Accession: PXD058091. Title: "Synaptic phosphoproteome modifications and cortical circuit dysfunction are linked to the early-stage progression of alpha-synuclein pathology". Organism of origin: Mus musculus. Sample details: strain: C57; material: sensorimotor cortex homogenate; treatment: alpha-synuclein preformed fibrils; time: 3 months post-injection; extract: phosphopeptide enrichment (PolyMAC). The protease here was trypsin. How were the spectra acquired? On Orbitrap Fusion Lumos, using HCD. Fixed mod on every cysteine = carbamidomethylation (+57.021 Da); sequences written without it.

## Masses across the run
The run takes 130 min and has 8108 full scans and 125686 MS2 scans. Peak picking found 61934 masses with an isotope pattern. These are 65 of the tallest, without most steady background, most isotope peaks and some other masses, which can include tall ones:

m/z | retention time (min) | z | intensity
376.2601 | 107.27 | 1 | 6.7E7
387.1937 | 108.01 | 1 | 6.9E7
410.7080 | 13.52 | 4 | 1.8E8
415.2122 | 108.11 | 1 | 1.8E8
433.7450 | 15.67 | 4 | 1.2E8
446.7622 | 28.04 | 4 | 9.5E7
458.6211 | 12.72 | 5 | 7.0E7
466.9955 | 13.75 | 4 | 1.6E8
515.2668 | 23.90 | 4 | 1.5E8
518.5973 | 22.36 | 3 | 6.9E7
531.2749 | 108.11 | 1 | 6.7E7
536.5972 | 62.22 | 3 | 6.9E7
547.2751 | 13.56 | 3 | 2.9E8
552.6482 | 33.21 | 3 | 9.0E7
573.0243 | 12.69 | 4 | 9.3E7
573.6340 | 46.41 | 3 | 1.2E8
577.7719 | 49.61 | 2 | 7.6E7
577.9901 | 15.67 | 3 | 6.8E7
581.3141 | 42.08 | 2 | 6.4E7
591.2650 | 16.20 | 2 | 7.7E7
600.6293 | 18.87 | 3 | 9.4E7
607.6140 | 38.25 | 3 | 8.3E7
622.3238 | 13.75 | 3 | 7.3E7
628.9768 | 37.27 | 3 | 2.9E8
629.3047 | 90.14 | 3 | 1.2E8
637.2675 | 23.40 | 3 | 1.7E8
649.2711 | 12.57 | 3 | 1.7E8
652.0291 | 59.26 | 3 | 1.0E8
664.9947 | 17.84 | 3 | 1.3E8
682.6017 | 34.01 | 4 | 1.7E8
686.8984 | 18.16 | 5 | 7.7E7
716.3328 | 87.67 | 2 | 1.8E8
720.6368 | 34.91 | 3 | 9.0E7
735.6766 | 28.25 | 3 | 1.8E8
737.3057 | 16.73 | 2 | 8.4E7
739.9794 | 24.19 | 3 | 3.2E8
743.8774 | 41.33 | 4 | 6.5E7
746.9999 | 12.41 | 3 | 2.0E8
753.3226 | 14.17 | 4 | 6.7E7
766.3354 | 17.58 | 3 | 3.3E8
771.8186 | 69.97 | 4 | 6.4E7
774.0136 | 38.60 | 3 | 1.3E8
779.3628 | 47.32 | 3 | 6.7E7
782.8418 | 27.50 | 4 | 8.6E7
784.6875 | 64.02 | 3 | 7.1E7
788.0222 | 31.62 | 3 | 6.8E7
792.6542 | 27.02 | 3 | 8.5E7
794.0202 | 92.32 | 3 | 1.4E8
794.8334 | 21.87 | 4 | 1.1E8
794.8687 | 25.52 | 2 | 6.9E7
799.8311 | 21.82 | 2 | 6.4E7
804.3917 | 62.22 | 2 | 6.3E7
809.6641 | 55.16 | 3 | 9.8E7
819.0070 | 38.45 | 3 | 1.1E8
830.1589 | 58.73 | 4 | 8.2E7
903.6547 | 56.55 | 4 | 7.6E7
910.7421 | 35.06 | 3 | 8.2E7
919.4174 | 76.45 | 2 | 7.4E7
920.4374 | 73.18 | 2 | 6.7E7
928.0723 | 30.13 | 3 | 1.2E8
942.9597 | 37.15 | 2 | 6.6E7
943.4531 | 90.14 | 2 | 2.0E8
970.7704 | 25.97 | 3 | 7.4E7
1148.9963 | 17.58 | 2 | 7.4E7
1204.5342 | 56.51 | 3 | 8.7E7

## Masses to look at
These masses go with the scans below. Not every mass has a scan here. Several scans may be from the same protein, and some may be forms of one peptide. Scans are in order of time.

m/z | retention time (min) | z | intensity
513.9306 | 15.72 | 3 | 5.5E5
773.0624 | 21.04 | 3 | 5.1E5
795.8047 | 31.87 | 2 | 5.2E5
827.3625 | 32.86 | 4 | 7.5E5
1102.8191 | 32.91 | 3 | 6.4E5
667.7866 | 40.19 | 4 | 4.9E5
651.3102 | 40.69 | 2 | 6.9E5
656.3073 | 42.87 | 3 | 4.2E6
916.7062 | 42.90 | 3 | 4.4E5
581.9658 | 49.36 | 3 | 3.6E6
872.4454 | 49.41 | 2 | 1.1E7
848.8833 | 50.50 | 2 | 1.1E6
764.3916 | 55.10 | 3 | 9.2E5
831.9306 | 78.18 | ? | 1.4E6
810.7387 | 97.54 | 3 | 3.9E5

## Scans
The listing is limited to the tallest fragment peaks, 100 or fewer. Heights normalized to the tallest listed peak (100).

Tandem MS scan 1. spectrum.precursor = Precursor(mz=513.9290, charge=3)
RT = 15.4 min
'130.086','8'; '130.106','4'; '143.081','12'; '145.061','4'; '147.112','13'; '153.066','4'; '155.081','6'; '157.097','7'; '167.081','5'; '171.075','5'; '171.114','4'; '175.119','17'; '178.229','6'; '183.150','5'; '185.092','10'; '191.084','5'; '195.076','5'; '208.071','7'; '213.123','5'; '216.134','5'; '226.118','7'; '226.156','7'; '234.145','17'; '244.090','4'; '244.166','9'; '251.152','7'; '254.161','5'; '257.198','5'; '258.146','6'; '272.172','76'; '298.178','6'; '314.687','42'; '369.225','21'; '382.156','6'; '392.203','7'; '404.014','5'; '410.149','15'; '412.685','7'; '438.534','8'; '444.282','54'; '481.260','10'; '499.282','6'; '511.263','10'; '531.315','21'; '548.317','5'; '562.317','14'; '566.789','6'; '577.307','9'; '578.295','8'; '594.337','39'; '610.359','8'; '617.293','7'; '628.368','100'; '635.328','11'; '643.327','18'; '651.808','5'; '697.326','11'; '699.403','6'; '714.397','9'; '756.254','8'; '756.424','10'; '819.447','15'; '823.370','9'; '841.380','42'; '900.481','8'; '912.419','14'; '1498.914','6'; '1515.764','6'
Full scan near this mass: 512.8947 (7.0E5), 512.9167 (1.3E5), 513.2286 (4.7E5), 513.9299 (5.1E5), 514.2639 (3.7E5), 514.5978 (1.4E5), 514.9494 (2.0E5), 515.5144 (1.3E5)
Top hit: KPGNNEGSGAPSPLSK (0.99)
Annotation: y1 +K (147.11); y2 +S (234.15); y4 +PL (444.28); y5 +S (531.32); y6 +P (628.37); y6 2+ (314.69); y7 +A (699.40); y8 +G (756.42); y10 +GS (900.48); b2 +KP (226.16); b5 +GNN (511.26); b7 +EG (697.33); b9 +SG (841.38); b10 +A (912.42); y1-NH3 (130.09); y2-H2O (216.13); y6-H2O (610.36); b9-H2O (823.37); b9-NH3 2+ (412.69); GS internal (145.06); PG internal (155.08); PS-CO internal (157.10); PS-H2O internal (167.08); PS internal (185.09); GAP internal (226.12); SPL internal (298.18)

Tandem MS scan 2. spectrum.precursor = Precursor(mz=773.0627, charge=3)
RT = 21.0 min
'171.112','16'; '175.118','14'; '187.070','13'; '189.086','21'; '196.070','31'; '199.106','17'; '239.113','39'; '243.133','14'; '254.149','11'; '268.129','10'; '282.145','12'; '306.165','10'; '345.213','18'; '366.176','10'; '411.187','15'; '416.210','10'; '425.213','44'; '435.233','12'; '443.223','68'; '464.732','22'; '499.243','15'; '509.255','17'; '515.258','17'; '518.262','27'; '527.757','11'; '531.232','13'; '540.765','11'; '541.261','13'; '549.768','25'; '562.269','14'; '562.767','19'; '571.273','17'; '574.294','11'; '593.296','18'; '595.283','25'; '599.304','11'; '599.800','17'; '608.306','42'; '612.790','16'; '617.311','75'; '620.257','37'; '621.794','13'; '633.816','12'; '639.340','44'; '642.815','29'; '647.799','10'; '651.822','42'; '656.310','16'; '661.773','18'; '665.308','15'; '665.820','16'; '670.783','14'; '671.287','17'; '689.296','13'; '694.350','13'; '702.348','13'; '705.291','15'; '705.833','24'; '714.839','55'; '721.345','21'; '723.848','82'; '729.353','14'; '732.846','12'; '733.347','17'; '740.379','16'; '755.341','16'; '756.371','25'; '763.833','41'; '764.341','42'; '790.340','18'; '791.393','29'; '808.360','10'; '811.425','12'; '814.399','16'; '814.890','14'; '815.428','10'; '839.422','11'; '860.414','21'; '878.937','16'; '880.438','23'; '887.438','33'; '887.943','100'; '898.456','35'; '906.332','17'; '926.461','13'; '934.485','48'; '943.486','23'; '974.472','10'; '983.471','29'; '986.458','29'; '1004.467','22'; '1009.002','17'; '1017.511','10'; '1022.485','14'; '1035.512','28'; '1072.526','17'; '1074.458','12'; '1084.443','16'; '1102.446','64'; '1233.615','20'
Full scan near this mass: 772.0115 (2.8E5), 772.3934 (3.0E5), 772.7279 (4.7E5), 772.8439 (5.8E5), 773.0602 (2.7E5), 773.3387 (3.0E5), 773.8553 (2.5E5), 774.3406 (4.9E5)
Top hit: [Acetyl]-AVAAAAAATAMSAAGGGGASAARSISR (0.60); alternatively another sequence or form (0.40)
Annotation: y1 +R (175.12); y6 2+ (345.21); y24 2+ (1017.51); y25 3+ +A (702.35); b8 (639.34); b9 +T (740.38); b10 +A (811.43); y12-NH3 (1072.53); y24-NH3 2+ (1009.00)

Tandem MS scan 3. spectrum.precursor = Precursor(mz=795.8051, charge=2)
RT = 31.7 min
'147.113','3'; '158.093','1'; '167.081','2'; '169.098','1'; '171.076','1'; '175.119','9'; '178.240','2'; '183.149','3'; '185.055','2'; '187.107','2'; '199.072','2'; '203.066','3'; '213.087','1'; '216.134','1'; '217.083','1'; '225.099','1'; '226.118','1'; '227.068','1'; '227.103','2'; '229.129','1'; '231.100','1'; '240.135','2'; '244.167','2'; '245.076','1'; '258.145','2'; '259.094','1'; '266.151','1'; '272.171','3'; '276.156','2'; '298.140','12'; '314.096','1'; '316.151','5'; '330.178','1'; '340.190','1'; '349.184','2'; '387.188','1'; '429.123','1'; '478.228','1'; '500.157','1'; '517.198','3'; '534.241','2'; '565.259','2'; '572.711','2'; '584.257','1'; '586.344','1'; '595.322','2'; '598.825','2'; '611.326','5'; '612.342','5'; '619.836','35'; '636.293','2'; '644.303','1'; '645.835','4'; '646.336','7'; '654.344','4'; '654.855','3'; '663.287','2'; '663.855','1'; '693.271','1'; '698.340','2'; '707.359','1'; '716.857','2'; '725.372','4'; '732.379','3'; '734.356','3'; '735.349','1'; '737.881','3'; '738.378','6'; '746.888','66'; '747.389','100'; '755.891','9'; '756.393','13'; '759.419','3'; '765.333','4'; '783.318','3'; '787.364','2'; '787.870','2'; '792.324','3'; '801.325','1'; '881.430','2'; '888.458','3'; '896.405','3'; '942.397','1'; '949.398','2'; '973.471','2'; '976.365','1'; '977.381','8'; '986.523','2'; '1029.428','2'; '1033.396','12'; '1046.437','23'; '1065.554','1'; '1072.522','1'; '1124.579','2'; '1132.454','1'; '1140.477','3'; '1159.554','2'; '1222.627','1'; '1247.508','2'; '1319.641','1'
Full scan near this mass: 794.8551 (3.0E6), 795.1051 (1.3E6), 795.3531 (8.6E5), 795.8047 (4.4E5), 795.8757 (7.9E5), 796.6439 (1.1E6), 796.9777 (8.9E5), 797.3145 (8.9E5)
Top hit: DSLMPS[Phospho]DEASESSR (0.90)
Annotation: y1 +R (175.12); y3 +SS (349.18); y4 +E (478.23); y5 +S (565.26); y6 +A (636.29); y7 +E (765.33); y10 2+ +PS[Phospho]D (572.71); b2 +DS (203.07); b3 +L (316.15); y1-NH3 (158.09); y9-H3PO4 (949.40); y10-H3PO4 (1046.44); b2-H2O (185.06); b3-H2O (298.14)

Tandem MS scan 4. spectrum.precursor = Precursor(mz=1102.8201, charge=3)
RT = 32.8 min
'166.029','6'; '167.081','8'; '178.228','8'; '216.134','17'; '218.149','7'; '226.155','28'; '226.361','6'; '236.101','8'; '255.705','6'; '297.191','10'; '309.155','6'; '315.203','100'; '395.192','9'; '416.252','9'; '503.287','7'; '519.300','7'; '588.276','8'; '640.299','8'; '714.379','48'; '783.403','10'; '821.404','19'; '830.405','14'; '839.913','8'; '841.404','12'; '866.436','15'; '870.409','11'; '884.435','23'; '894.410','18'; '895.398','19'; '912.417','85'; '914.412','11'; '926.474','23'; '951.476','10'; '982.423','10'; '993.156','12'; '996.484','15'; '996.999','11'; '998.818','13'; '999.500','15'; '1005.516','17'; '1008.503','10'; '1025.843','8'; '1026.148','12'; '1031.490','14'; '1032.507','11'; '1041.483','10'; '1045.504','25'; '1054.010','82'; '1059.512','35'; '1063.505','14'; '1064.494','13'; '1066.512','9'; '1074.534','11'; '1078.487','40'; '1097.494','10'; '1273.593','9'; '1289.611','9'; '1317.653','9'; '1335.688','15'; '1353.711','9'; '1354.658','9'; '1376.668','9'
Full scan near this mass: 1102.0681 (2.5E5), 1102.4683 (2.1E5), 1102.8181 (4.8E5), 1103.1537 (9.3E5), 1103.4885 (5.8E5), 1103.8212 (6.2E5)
Top hit: KPGNNEGSGAPS[Phospho]PLS[Phospho]KSSPATTVTS[Phospho]PNSTPAK (0.75); alternatively KPGNNEGSGAPS[Phospho]PLSKSS[Phospho]PATTVT[Phospho]SPNSTPAK (0.10); alternatively another sequence or form (0.15)
Annotation (best match): y2 +AK (218.15); y3 +P (315.20); y4 +T (416.25); y5 +S (503.29); y7 +PN (714.38); y9 +TS[Phospho] (982.42); b2 +KP (226.16); b6 (640.30); b10 (912.42); y3-H2O (297.19); y8-H3PO4 (783.40); y14-H3PO4 (1353.71); b10-H2O (894.41); b10-NH3 (895.40); b12-H3PO4 (1078.49); b13-H3PO4 2+ (588.28); b22-H3PO4 2+ (1064.49); KS internal (216.13)

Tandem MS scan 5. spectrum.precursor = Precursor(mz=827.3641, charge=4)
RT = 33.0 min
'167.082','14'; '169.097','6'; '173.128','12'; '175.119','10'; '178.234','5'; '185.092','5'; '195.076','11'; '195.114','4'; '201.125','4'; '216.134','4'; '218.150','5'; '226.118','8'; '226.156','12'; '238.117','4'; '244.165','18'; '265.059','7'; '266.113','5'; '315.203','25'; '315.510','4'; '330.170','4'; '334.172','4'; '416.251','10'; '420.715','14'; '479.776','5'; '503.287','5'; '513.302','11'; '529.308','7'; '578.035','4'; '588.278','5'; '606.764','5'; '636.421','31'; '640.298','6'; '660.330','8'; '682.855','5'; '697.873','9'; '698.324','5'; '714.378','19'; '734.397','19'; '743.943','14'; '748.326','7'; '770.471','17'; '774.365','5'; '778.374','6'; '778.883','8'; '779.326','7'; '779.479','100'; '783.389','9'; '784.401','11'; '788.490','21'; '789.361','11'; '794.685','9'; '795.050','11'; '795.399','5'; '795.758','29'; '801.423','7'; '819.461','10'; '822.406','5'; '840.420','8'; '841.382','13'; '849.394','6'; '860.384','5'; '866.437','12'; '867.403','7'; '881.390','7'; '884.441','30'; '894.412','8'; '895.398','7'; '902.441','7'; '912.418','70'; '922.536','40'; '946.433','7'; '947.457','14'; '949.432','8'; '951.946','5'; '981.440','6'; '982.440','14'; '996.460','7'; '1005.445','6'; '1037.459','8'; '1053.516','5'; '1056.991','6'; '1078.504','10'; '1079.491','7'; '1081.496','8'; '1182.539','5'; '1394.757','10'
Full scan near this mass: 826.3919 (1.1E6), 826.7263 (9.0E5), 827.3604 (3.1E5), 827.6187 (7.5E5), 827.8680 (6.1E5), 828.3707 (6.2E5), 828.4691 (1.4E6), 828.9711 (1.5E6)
Top hit: not identified

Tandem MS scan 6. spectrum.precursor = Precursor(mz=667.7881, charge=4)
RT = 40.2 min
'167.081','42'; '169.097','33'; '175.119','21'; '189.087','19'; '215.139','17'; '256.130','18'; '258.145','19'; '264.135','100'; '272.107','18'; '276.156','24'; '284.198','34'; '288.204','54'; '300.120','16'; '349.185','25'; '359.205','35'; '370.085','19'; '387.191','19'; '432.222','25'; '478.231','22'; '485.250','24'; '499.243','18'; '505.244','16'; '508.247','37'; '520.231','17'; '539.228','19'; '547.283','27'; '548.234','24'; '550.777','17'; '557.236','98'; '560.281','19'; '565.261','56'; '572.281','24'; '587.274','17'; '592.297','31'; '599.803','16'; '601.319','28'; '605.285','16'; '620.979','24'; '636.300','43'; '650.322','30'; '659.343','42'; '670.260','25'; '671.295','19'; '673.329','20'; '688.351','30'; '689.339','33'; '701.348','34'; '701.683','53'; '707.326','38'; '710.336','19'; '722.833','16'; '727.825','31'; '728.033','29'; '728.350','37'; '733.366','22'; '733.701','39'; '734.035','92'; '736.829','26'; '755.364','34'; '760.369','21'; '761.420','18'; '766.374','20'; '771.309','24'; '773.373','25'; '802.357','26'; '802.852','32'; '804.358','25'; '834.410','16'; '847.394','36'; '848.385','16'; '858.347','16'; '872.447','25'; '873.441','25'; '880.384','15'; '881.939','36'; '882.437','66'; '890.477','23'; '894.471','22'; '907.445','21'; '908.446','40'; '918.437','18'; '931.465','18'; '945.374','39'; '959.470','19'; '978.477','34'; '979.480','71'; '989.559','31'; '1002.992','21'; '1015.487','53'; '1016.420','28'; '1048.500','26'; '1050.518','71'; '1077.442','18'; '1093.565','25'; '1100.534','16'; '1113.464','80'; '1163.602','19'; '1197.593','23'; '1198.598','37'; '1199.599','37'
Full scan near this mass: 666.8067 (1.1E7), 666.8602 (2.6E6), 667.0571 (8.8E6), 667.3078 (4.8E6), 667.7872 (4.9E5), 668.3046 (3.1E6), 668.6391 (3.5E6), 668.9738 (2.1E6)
Top hit: VEEHS[Phospho]PLERDSLMPSDEASESSR at M+1 (0.80); alternatively another sequence or form (0.20)
Annotation: y1 +R (175.12); y3 +SS (349.19); y4 +E (478.23); y5 +S (565.26); y6 +A (636.30); y8 +DE (880.38); b12 2+ (736.83); b13 2+ +M (802.36); b17 2+ (1016.42); y5-NH3 (548.23); b12-H2O 2+ (727.83); b13 2+ 13C (802.85)

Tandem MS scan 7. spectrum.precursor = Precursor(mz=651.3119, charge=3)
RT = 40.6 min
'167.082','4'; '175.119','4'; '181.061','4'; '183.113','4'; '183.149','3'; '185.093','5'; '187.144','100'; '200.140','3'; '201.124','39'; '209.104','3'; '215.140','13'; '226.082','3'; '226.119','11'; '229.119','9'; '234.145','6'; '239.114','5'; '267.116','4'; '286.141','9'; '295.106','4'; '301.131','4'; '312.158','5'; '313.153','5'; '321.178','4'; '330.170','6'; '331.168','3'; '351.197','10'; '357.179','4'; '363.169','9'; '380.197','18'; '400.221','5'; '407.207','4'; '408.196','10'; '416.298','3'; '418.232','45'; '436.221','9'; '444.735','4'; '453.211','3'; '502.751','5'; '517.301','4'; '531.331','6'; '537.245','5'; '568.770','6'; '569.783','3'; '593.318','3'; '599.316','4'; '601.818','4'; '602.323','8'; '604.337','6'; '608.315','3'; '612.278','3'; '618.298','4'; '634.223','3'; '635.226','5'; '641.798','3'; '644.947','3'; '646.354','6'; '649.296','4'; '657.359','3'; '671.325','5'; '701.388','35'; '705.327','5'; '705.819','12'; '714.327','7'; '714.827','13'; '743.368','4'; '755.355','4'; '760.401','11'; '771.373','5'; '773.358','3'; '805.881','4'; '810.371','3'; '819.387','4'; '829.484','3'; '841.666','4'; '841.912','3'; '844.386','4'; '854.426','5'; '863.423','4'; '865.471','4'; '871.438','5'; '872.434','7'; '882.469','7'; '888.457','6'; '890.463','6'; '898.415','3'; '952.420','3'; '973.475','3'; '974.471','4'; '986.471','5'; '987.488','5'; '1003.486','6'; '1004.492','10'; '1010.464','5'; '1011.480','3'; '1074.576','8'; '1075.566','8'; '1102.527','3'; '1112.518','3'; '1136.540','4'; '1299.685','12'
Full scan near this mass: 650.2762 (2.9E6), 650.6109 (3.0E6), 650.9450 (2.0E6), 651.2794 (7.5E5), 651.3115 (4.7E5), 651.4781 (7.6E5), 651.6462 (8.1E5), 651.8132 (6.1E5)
Top hit: TVMHRANSGGGGDGPHVSSK at M+1 (0.55); alternatively another sequence or form (0.45)
Annotation: y2 +SK (234.15); y3 +S (321.18); b2 +TV (201.12); b10 (1011.48); b14 2+ (649.30); b2-H2O (183.11)

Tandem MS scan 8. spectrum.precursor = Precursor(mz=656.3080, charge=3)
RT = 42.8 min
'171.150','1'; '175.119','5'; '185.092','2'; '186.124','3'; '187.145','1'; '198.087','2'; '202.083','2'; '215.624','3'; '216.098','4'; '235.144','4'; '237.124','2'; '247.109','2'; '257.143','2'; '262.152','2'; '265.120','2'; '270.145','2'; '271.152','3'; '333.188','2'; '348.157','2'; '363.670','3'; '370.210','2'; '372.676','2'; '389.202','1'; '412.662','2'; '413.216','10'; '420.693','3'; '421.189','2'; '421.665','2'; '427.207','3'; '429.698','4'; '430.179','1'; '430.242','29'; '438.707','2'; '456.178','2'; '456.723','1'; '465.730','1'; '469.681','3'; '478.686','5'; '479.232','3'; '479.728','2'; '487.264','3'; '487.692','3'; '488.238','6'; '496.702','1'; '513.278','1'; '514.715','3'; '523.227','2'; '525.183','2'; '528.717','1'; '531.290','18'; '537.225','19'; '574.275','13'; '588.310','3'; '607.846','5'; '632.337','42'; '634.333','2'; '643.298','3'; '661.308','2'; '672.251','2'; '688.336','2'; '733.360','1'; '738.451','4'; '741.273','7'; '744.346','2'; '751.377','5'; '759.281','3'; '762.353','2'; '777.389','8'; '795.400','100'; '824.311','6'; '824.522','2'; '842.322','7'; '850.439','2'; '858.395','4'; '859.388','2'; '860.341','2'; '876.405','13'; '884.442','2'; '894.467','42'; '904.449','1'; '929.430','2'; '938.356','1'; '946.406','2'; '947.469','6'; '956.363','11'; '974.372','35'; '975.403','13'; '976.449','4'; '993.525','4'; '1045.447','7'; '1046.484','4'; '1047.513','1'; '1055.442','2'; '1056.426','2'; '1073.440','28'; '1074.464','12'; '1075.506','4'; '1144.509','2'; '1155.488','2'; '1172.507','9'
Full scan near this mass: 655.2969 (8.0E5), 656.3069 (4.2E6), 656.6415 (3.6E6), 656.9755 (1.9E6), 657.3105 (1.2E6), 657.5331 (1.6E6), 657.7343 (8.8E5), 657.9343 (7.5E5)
Top hit: NRS[Phospho]SFSTNVVYTTPGTR (0.60); alternatively NRSS[Phospho]FSTNVVYTTPGTR (0.35)
Annotation (best match): y1 +R (175.12); y3 +GT (333.19); y4 +P (430.24); y4 2+ (215.62); y5 +T (531.29); y6 +T (632.34); y7 +Y (795.40); y8 +V (894.47); b2 +NR (271.15); b4 +S[Phospho]S (525.18); b5 +F (672.25); b6 +S (759.28); b7 +T (860.34); b8 +N (974.37); b8 2+ (487.69); b9 +V (1073.44); b9 2+ (537.23); b10 +V (1172.51); y4-NH3 (413.22); y5-H2O (513.28); y5-H2O 2+ (257.14); y7-H2O (777.39); y7-H2O 2+ (389.20); b4-H3PO4 (427.21); b5-H3PO4 (574.28); b6-H3PO4 (661.31); b6-H2O (741.27); b7-H3PO4 (762.35); b7-H2O (842.32); b7-H2O 2+ (421.67); b8-H3PO4 (876.41); b8-H2O (956.36); b8-H3PO4 2+ (438.71); b8-H2O 2+ (478.69); b9-H2O (1055.44); b9-NH3 (1056.43); b9-H3PO4 2+ (488.24); b9-NH3 2+ (528.72); b10-NH3 (1155.49); a9 (1045.45); a10 (1144.51); TN-H2O internal (198.09); TN internal (216.10); YT-CO internal (237.12); YT-H2O internal (247.11); YT internal (265.12)

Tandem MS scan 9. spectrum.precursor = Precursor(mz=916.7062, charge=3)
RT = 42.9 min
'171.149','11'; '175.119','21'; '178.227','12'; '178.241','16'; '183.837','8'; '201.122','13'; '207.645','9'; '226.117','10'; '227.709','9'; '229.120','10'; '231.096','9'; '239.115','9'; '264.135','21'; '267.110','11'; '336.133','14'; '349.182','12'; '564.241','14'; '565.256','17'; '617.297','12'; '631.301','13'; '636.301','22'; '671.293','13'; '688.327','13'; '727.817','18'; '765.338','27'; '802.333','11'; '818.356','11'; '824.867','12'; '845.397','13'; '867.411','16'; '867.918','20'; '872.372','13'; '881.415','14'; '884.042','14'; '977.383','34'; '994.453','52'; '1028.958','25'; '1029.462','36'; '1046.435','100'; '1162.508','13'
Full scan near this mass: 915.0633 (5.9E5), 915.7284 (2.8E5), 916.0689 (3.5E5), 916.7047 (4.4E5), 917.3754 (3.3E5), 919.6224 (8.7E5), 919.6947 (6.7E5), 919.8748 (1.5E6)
Top hit: VEEHS[Phospho]PLERDSLMPS[Phospho]DEASESSR at M+1 (0.98)
Annotation: y1 +R (175.12); y3 +SS (349.18); y5 +SE (565.26); y6 +A (636.30); y7 +E (765.34); b2 +VE (229.12); b7 (872.37); b13 2+ (802.33); y10-H3PO4 (1046.44); y15-H3PO4 2+ (824.87); y18-H3PO4 2+ (994.45); b5-H3PO4 (564.24); b11-H3PO4 2+ (631.30); b12-H2O 2+ (727.82); a2 (201.12); EH-CO internal (239.12); EH internal (267.11)

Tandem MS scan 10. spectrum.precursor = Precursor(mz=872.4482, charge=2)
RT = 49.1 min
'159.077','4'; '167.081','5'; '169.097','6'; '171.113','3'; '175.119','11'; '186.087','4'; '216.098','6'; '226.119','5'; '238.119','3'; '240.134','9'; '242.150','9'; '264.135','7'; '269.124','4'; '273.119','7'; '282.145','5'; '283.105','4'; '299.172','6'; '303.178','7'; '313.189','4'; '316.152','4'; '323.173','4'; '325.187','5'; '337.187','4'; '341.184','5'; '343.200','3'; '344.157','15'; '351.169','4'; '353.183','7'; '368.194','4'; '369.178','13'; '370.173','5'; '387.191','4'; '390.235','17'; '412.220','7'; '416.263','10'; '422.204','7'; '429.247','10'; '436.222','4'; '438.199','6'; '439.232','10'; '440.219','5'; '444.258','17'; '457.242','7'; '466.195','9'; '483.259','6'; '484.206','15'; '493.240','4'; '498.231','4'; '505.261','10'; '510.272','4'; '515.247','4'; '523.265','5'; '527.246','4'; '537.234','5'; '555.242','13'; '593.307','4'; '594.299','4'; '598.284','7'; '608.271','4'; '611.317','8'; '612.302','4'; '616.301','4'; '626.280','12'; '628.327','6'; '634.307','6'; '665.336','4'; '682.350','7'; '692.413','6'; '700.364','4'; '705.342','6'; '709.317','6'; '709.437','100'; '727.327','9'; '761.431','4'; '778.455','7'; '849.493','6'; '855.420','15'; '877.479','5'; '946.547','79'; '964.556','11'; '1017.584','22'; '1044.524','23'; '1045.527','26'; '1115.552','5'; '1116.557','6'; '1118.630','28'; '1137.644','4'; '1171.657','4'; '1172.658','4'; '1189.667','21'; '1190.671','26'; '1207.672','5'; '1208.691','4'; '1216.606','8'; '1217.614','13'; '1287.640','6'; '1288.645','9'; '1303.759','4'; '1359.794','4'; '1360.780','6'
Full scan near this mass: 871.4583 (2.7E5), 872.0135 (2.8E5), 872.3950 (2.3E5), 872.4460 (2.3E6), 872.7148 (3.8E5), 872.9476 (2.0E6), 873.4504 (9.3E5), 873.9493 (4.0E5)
Top hit: ASQGLATAPAS[Phospho]PPVLQR (0.99)
Annotation: y1 +R (175.12); y2 +Q (303.18); y3 +L (416.26); y6 +PPV (709.44); y9 +PAS[Phospho] (1044.52); y11 +TA (1216.61); y12 +A (1287.64); b2 +AS (159.08); b4 +QG (344.16); b5 +L (457.24); b8 +ATA (700.36); y6-NH3 (692.41); y7-H3PO4 (778.46); y8-H3PO4 (849.49); y9-H3PO4 (946.55); y10-H3PO4 (1017.58); y11-H3PO4 (1118.63); y12-H3PO4 (1189.67); b3-H2O (269.12); b5-H2O (439.23); b5-NH3 (440.22); b6-H2O (510.27); b7-H2O (611.32); b7-NH3 (612.30); b8-H2O (682.35); a5 (429.25); AP internal (169.10); GL internal (171.11); QG internal (186.09); SQ internal (216.10); APA internal (240.13); LQ internal (242.15); SQG internal (273.12); QGL internal (299.17); ATAP internal (341.18); GLAT internal (343.20); y9 13C (1045.53); y12-H3PO4 13C (1190.67); y12 13C (1288.65)

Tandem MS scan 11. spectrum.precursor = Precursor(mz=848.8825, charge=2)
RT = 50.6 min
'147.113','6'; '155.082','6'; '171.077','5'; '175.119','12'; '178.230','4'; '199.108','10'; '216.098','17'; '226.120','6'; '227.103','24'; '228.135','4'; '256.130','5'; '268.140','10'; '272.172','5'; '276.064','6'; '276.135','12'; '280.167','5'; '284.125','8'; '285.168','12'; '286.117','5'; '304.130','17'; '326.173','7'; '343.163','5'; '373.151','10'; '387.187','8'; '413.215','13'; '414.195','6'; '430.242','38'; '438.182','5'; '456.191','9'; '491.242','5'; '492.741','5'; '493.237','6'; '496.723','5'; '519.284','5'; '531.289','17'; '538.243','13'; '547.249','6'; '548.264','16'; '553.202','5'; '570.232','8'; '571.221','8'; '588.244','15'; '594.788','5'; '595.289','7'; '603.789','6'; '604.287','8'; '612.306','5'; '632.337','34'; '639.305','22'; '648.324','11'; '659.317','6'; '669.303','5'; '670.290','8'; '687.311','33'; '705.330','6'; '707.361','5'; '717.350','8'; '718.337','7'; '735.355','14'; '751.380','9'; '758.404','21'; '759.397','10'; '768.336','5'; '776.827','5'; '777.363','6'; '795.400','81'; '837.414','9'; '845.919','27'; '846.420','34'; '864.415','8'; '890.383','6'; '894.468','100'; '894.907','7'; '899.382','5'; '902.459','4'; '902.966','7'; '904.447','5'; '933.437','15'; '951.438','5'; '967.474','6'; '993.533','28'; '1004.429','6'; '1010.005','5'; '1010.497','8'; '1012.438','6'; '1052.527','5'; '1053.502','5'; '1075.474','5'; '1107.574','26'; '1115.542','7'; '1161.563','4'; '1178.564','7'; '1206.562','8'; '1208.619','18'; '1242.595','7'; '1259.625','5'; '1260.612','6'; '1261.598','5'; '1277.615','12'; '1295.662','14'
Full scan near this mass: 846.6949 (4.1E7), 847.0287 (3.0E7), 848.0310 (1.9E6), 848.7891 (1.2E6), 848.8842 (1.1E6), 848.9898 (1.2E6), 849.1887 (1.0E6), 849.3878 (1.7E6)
Top hit: SS[Phospho]FSTNVVYTTPGTR (0.55); alternatively S[Phospho]SFSTNVVYTTPGTR (0.45)
Annotation (best match): y1 +R (175.12); y4 +PGT (430.24); y5 +T (531.29); y6 +T (632.34); y7 +Y (795.40); y8 +V (894.47); y9 +V (993.53); y10 +N (1107.57); y11 +T (1208.62); y12 +S (1295.66); y12 2+ (648.32); y4-NH3 (413.22); b3-H3PO4 (304.13); b7-H3PO4 (705.33); TPG internal (256.13)

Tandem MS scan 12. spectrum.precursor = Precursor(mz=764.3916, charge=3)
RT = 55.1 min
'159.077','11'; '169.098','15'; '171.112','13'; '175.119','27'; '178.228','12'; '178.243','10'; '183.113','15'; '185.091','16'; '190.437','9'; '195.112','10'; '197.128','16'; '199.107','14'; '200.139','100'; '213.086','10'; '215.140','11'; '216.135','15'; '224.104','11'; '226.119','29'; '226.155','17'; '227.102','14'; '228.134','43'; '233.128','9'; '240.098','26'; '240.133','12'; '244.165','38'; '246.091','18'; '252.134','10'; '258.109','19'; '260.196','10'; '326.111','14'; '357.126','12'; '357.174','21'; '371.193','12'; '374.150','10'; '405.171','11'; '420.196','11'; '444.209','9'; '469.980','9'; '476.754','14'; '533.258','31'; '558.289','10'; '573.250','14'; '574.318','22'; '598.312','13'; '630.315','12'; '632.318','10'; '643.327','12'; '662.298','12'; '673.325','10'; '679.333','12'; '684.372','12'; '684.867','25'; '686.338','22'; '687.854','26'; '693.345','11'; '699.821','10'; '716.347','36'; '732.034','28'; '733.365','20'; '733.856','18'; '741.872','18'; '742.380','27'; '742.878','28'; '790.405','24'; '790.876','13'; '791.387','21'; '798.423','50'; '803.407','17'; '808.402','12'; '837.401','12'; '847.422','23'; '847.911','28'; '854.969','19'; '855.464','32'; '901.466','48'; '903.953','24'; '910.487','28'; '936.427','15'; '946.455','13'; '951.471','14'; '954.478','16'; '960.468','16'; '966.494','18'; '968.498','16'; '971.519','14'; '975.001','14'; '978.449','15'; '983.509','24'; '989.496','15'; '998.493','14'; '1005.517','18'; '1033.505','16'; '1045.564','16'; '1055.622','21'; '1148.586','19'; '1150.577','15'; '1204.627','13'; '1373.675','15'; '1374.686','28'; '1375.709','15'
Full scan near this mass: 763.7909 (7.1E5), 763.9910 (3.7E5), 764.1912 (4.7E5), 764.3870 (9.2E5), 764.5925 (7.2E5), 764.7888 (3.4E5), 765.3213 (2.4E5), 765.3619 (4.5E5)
Top hit: AVAAAAAATAM[Oxidation]SAAGGGGASAARSISR (0.60); alternatively another sequence or form (0.40)
Annotation: y1 +R (175.12); y16 (1375.71); y19 2+ +TAM[Oxidation] (847.91); y22 2+ +AAA (954.48); b2 +AV (171.11); b18 (1373.68)

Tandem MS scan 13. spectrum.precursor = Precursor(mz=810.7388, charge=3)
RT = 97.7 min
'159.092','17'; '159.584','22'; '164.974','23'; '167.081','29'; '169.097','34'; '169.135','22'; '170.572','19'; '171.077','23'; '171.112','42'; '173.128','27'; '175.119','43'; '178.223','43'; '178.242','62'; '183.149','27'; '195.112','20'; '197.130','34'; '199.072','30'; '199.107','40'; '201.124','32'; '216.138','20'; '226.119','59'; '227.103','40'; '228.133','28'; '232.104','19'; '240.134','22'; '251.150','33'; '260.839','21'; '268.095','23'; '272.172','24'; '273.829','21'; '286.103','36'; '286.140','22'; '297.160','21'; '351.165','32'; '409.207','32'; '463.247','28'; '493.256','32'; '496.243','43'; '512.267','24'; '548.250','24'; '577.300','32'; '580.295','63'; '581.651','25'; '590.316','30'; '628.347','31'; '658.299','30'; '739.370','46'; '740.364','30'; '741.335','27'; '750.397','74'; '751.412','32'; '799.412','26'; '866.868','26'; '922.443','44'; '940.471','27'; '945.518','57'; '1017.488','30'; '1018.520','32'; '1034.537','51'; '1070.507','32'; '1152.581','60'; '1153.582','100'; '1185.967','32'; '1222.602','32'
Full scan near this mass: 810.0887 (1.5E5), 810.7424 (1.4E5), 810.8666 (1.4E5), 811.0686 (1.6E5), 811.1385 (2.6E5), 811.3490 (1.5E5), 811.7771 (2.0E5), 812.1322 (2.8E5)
Top hit: GLGSDLDSSLAS[Phospho]LVGNLGISGTTSK at M+1 (0.65); alternatively GLGSDLDSS[Phospho]LASLVGNLGISGTTSK at M+1 (0.10); alternatively GLGSDLDS[Phospho]SLASLVGNLGISGTTSK at M+1 (0.10)
Annotation (best match): y5 (493.26); y6 +S (580.30); y8 +GI (750.40); y11 +GNL (1034.54); y16 2+ (799.41); b2 +GL (171.11); b3 +G (228.13); b7 (658.30); y2-H2O (216.14); y3-H2O 2+ (159.09); y3-NH3 2+ (159.58); b4-H2O (297.16)

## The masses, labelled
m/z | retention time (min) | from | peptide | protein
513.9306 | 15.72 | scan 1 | KPGNNEGSGAPSPLSK | Snap91
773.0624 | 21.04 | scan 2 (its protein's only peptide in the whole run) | [Acetyl]-AVAAAAAATAMSAAGGGGASAARSISR (uncertain) | Adprs, if the peptide is right (rests on one peptide)
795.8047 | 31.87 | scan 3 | DSLMPS[Phospho]DEASESSR | Cacnb3
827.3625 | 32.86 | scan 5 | unknown | -
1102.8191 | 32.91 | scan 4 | KPGNNEGSGAPS[Phospho]PLS[Phospho]KSSPATTVTS[Phospho]PNSTPAK (uncertain) | Snap91, if the peptide is right
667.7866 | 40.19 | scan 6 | VEEHS[Phospho]PLERDSLMPSDEASESSR at M+1 (uncertain) | Cacnb3, if the peptide is right
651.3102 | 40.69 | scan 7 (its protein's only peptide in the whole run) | TVMHRANSGGGGDGPHVSSK at M+1 (uncertain) | Rbm33, if the peptide is right (rests on one peptide)
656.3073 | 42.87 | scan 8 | NRS[Phospho]SFSTNVVYTTPGTR (site uncertain) | Adcy1
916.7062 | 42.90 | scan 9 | VEEHS[Phospho]PLERDSLMPS[Phospho]DEASESSR at M+1 | Cacnb3
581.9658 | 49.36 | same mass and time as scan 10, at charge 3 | ASQGLATAPAS[Phospho]PPVLQR | Ajm1
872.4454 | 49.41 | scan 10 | ASQGLATAPAS[Phospho]PPVLQR | Ajm1
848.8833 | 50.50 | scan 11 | SS[Phospho]FSTNVVYTTPGTR (site uncertain) | Adcy1
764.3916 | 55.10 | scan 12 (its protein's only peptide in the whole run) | AVAAAAAATAM[Oxidation]SAAGGGGASAARSISR (uncertain) | Adprs, if the peptide is right (rests on one peptide)
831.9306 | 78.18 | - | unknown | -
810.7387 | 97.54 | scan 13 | GLGSDLDSSLAS[Phospho]LVGNLGISGTTSK at M+1 (site uncertain) | Snap91

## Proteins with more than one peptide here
- Scans 1 and 13: 2 peptides of Clathrin coat assembly protein AP180 (Snap91, Q61548). These scans cover residues 289-304 and 750-774 of its 901 residues. Scan 4 may belong here too.
- Scans 3 and 9: 2 peptides of Voltage-dependent L-type calcium channel subunit beta-3 (Cacnb3, P54285). These scans cover residues 389-411 of its 484 residues. Scan 6 may belong here too.
- Scans 8 and 11: 2 peptides of Adenylate cyclase type 1 (Adcy1, O88444). These scans cover residues 547-563 of its 1118 residues.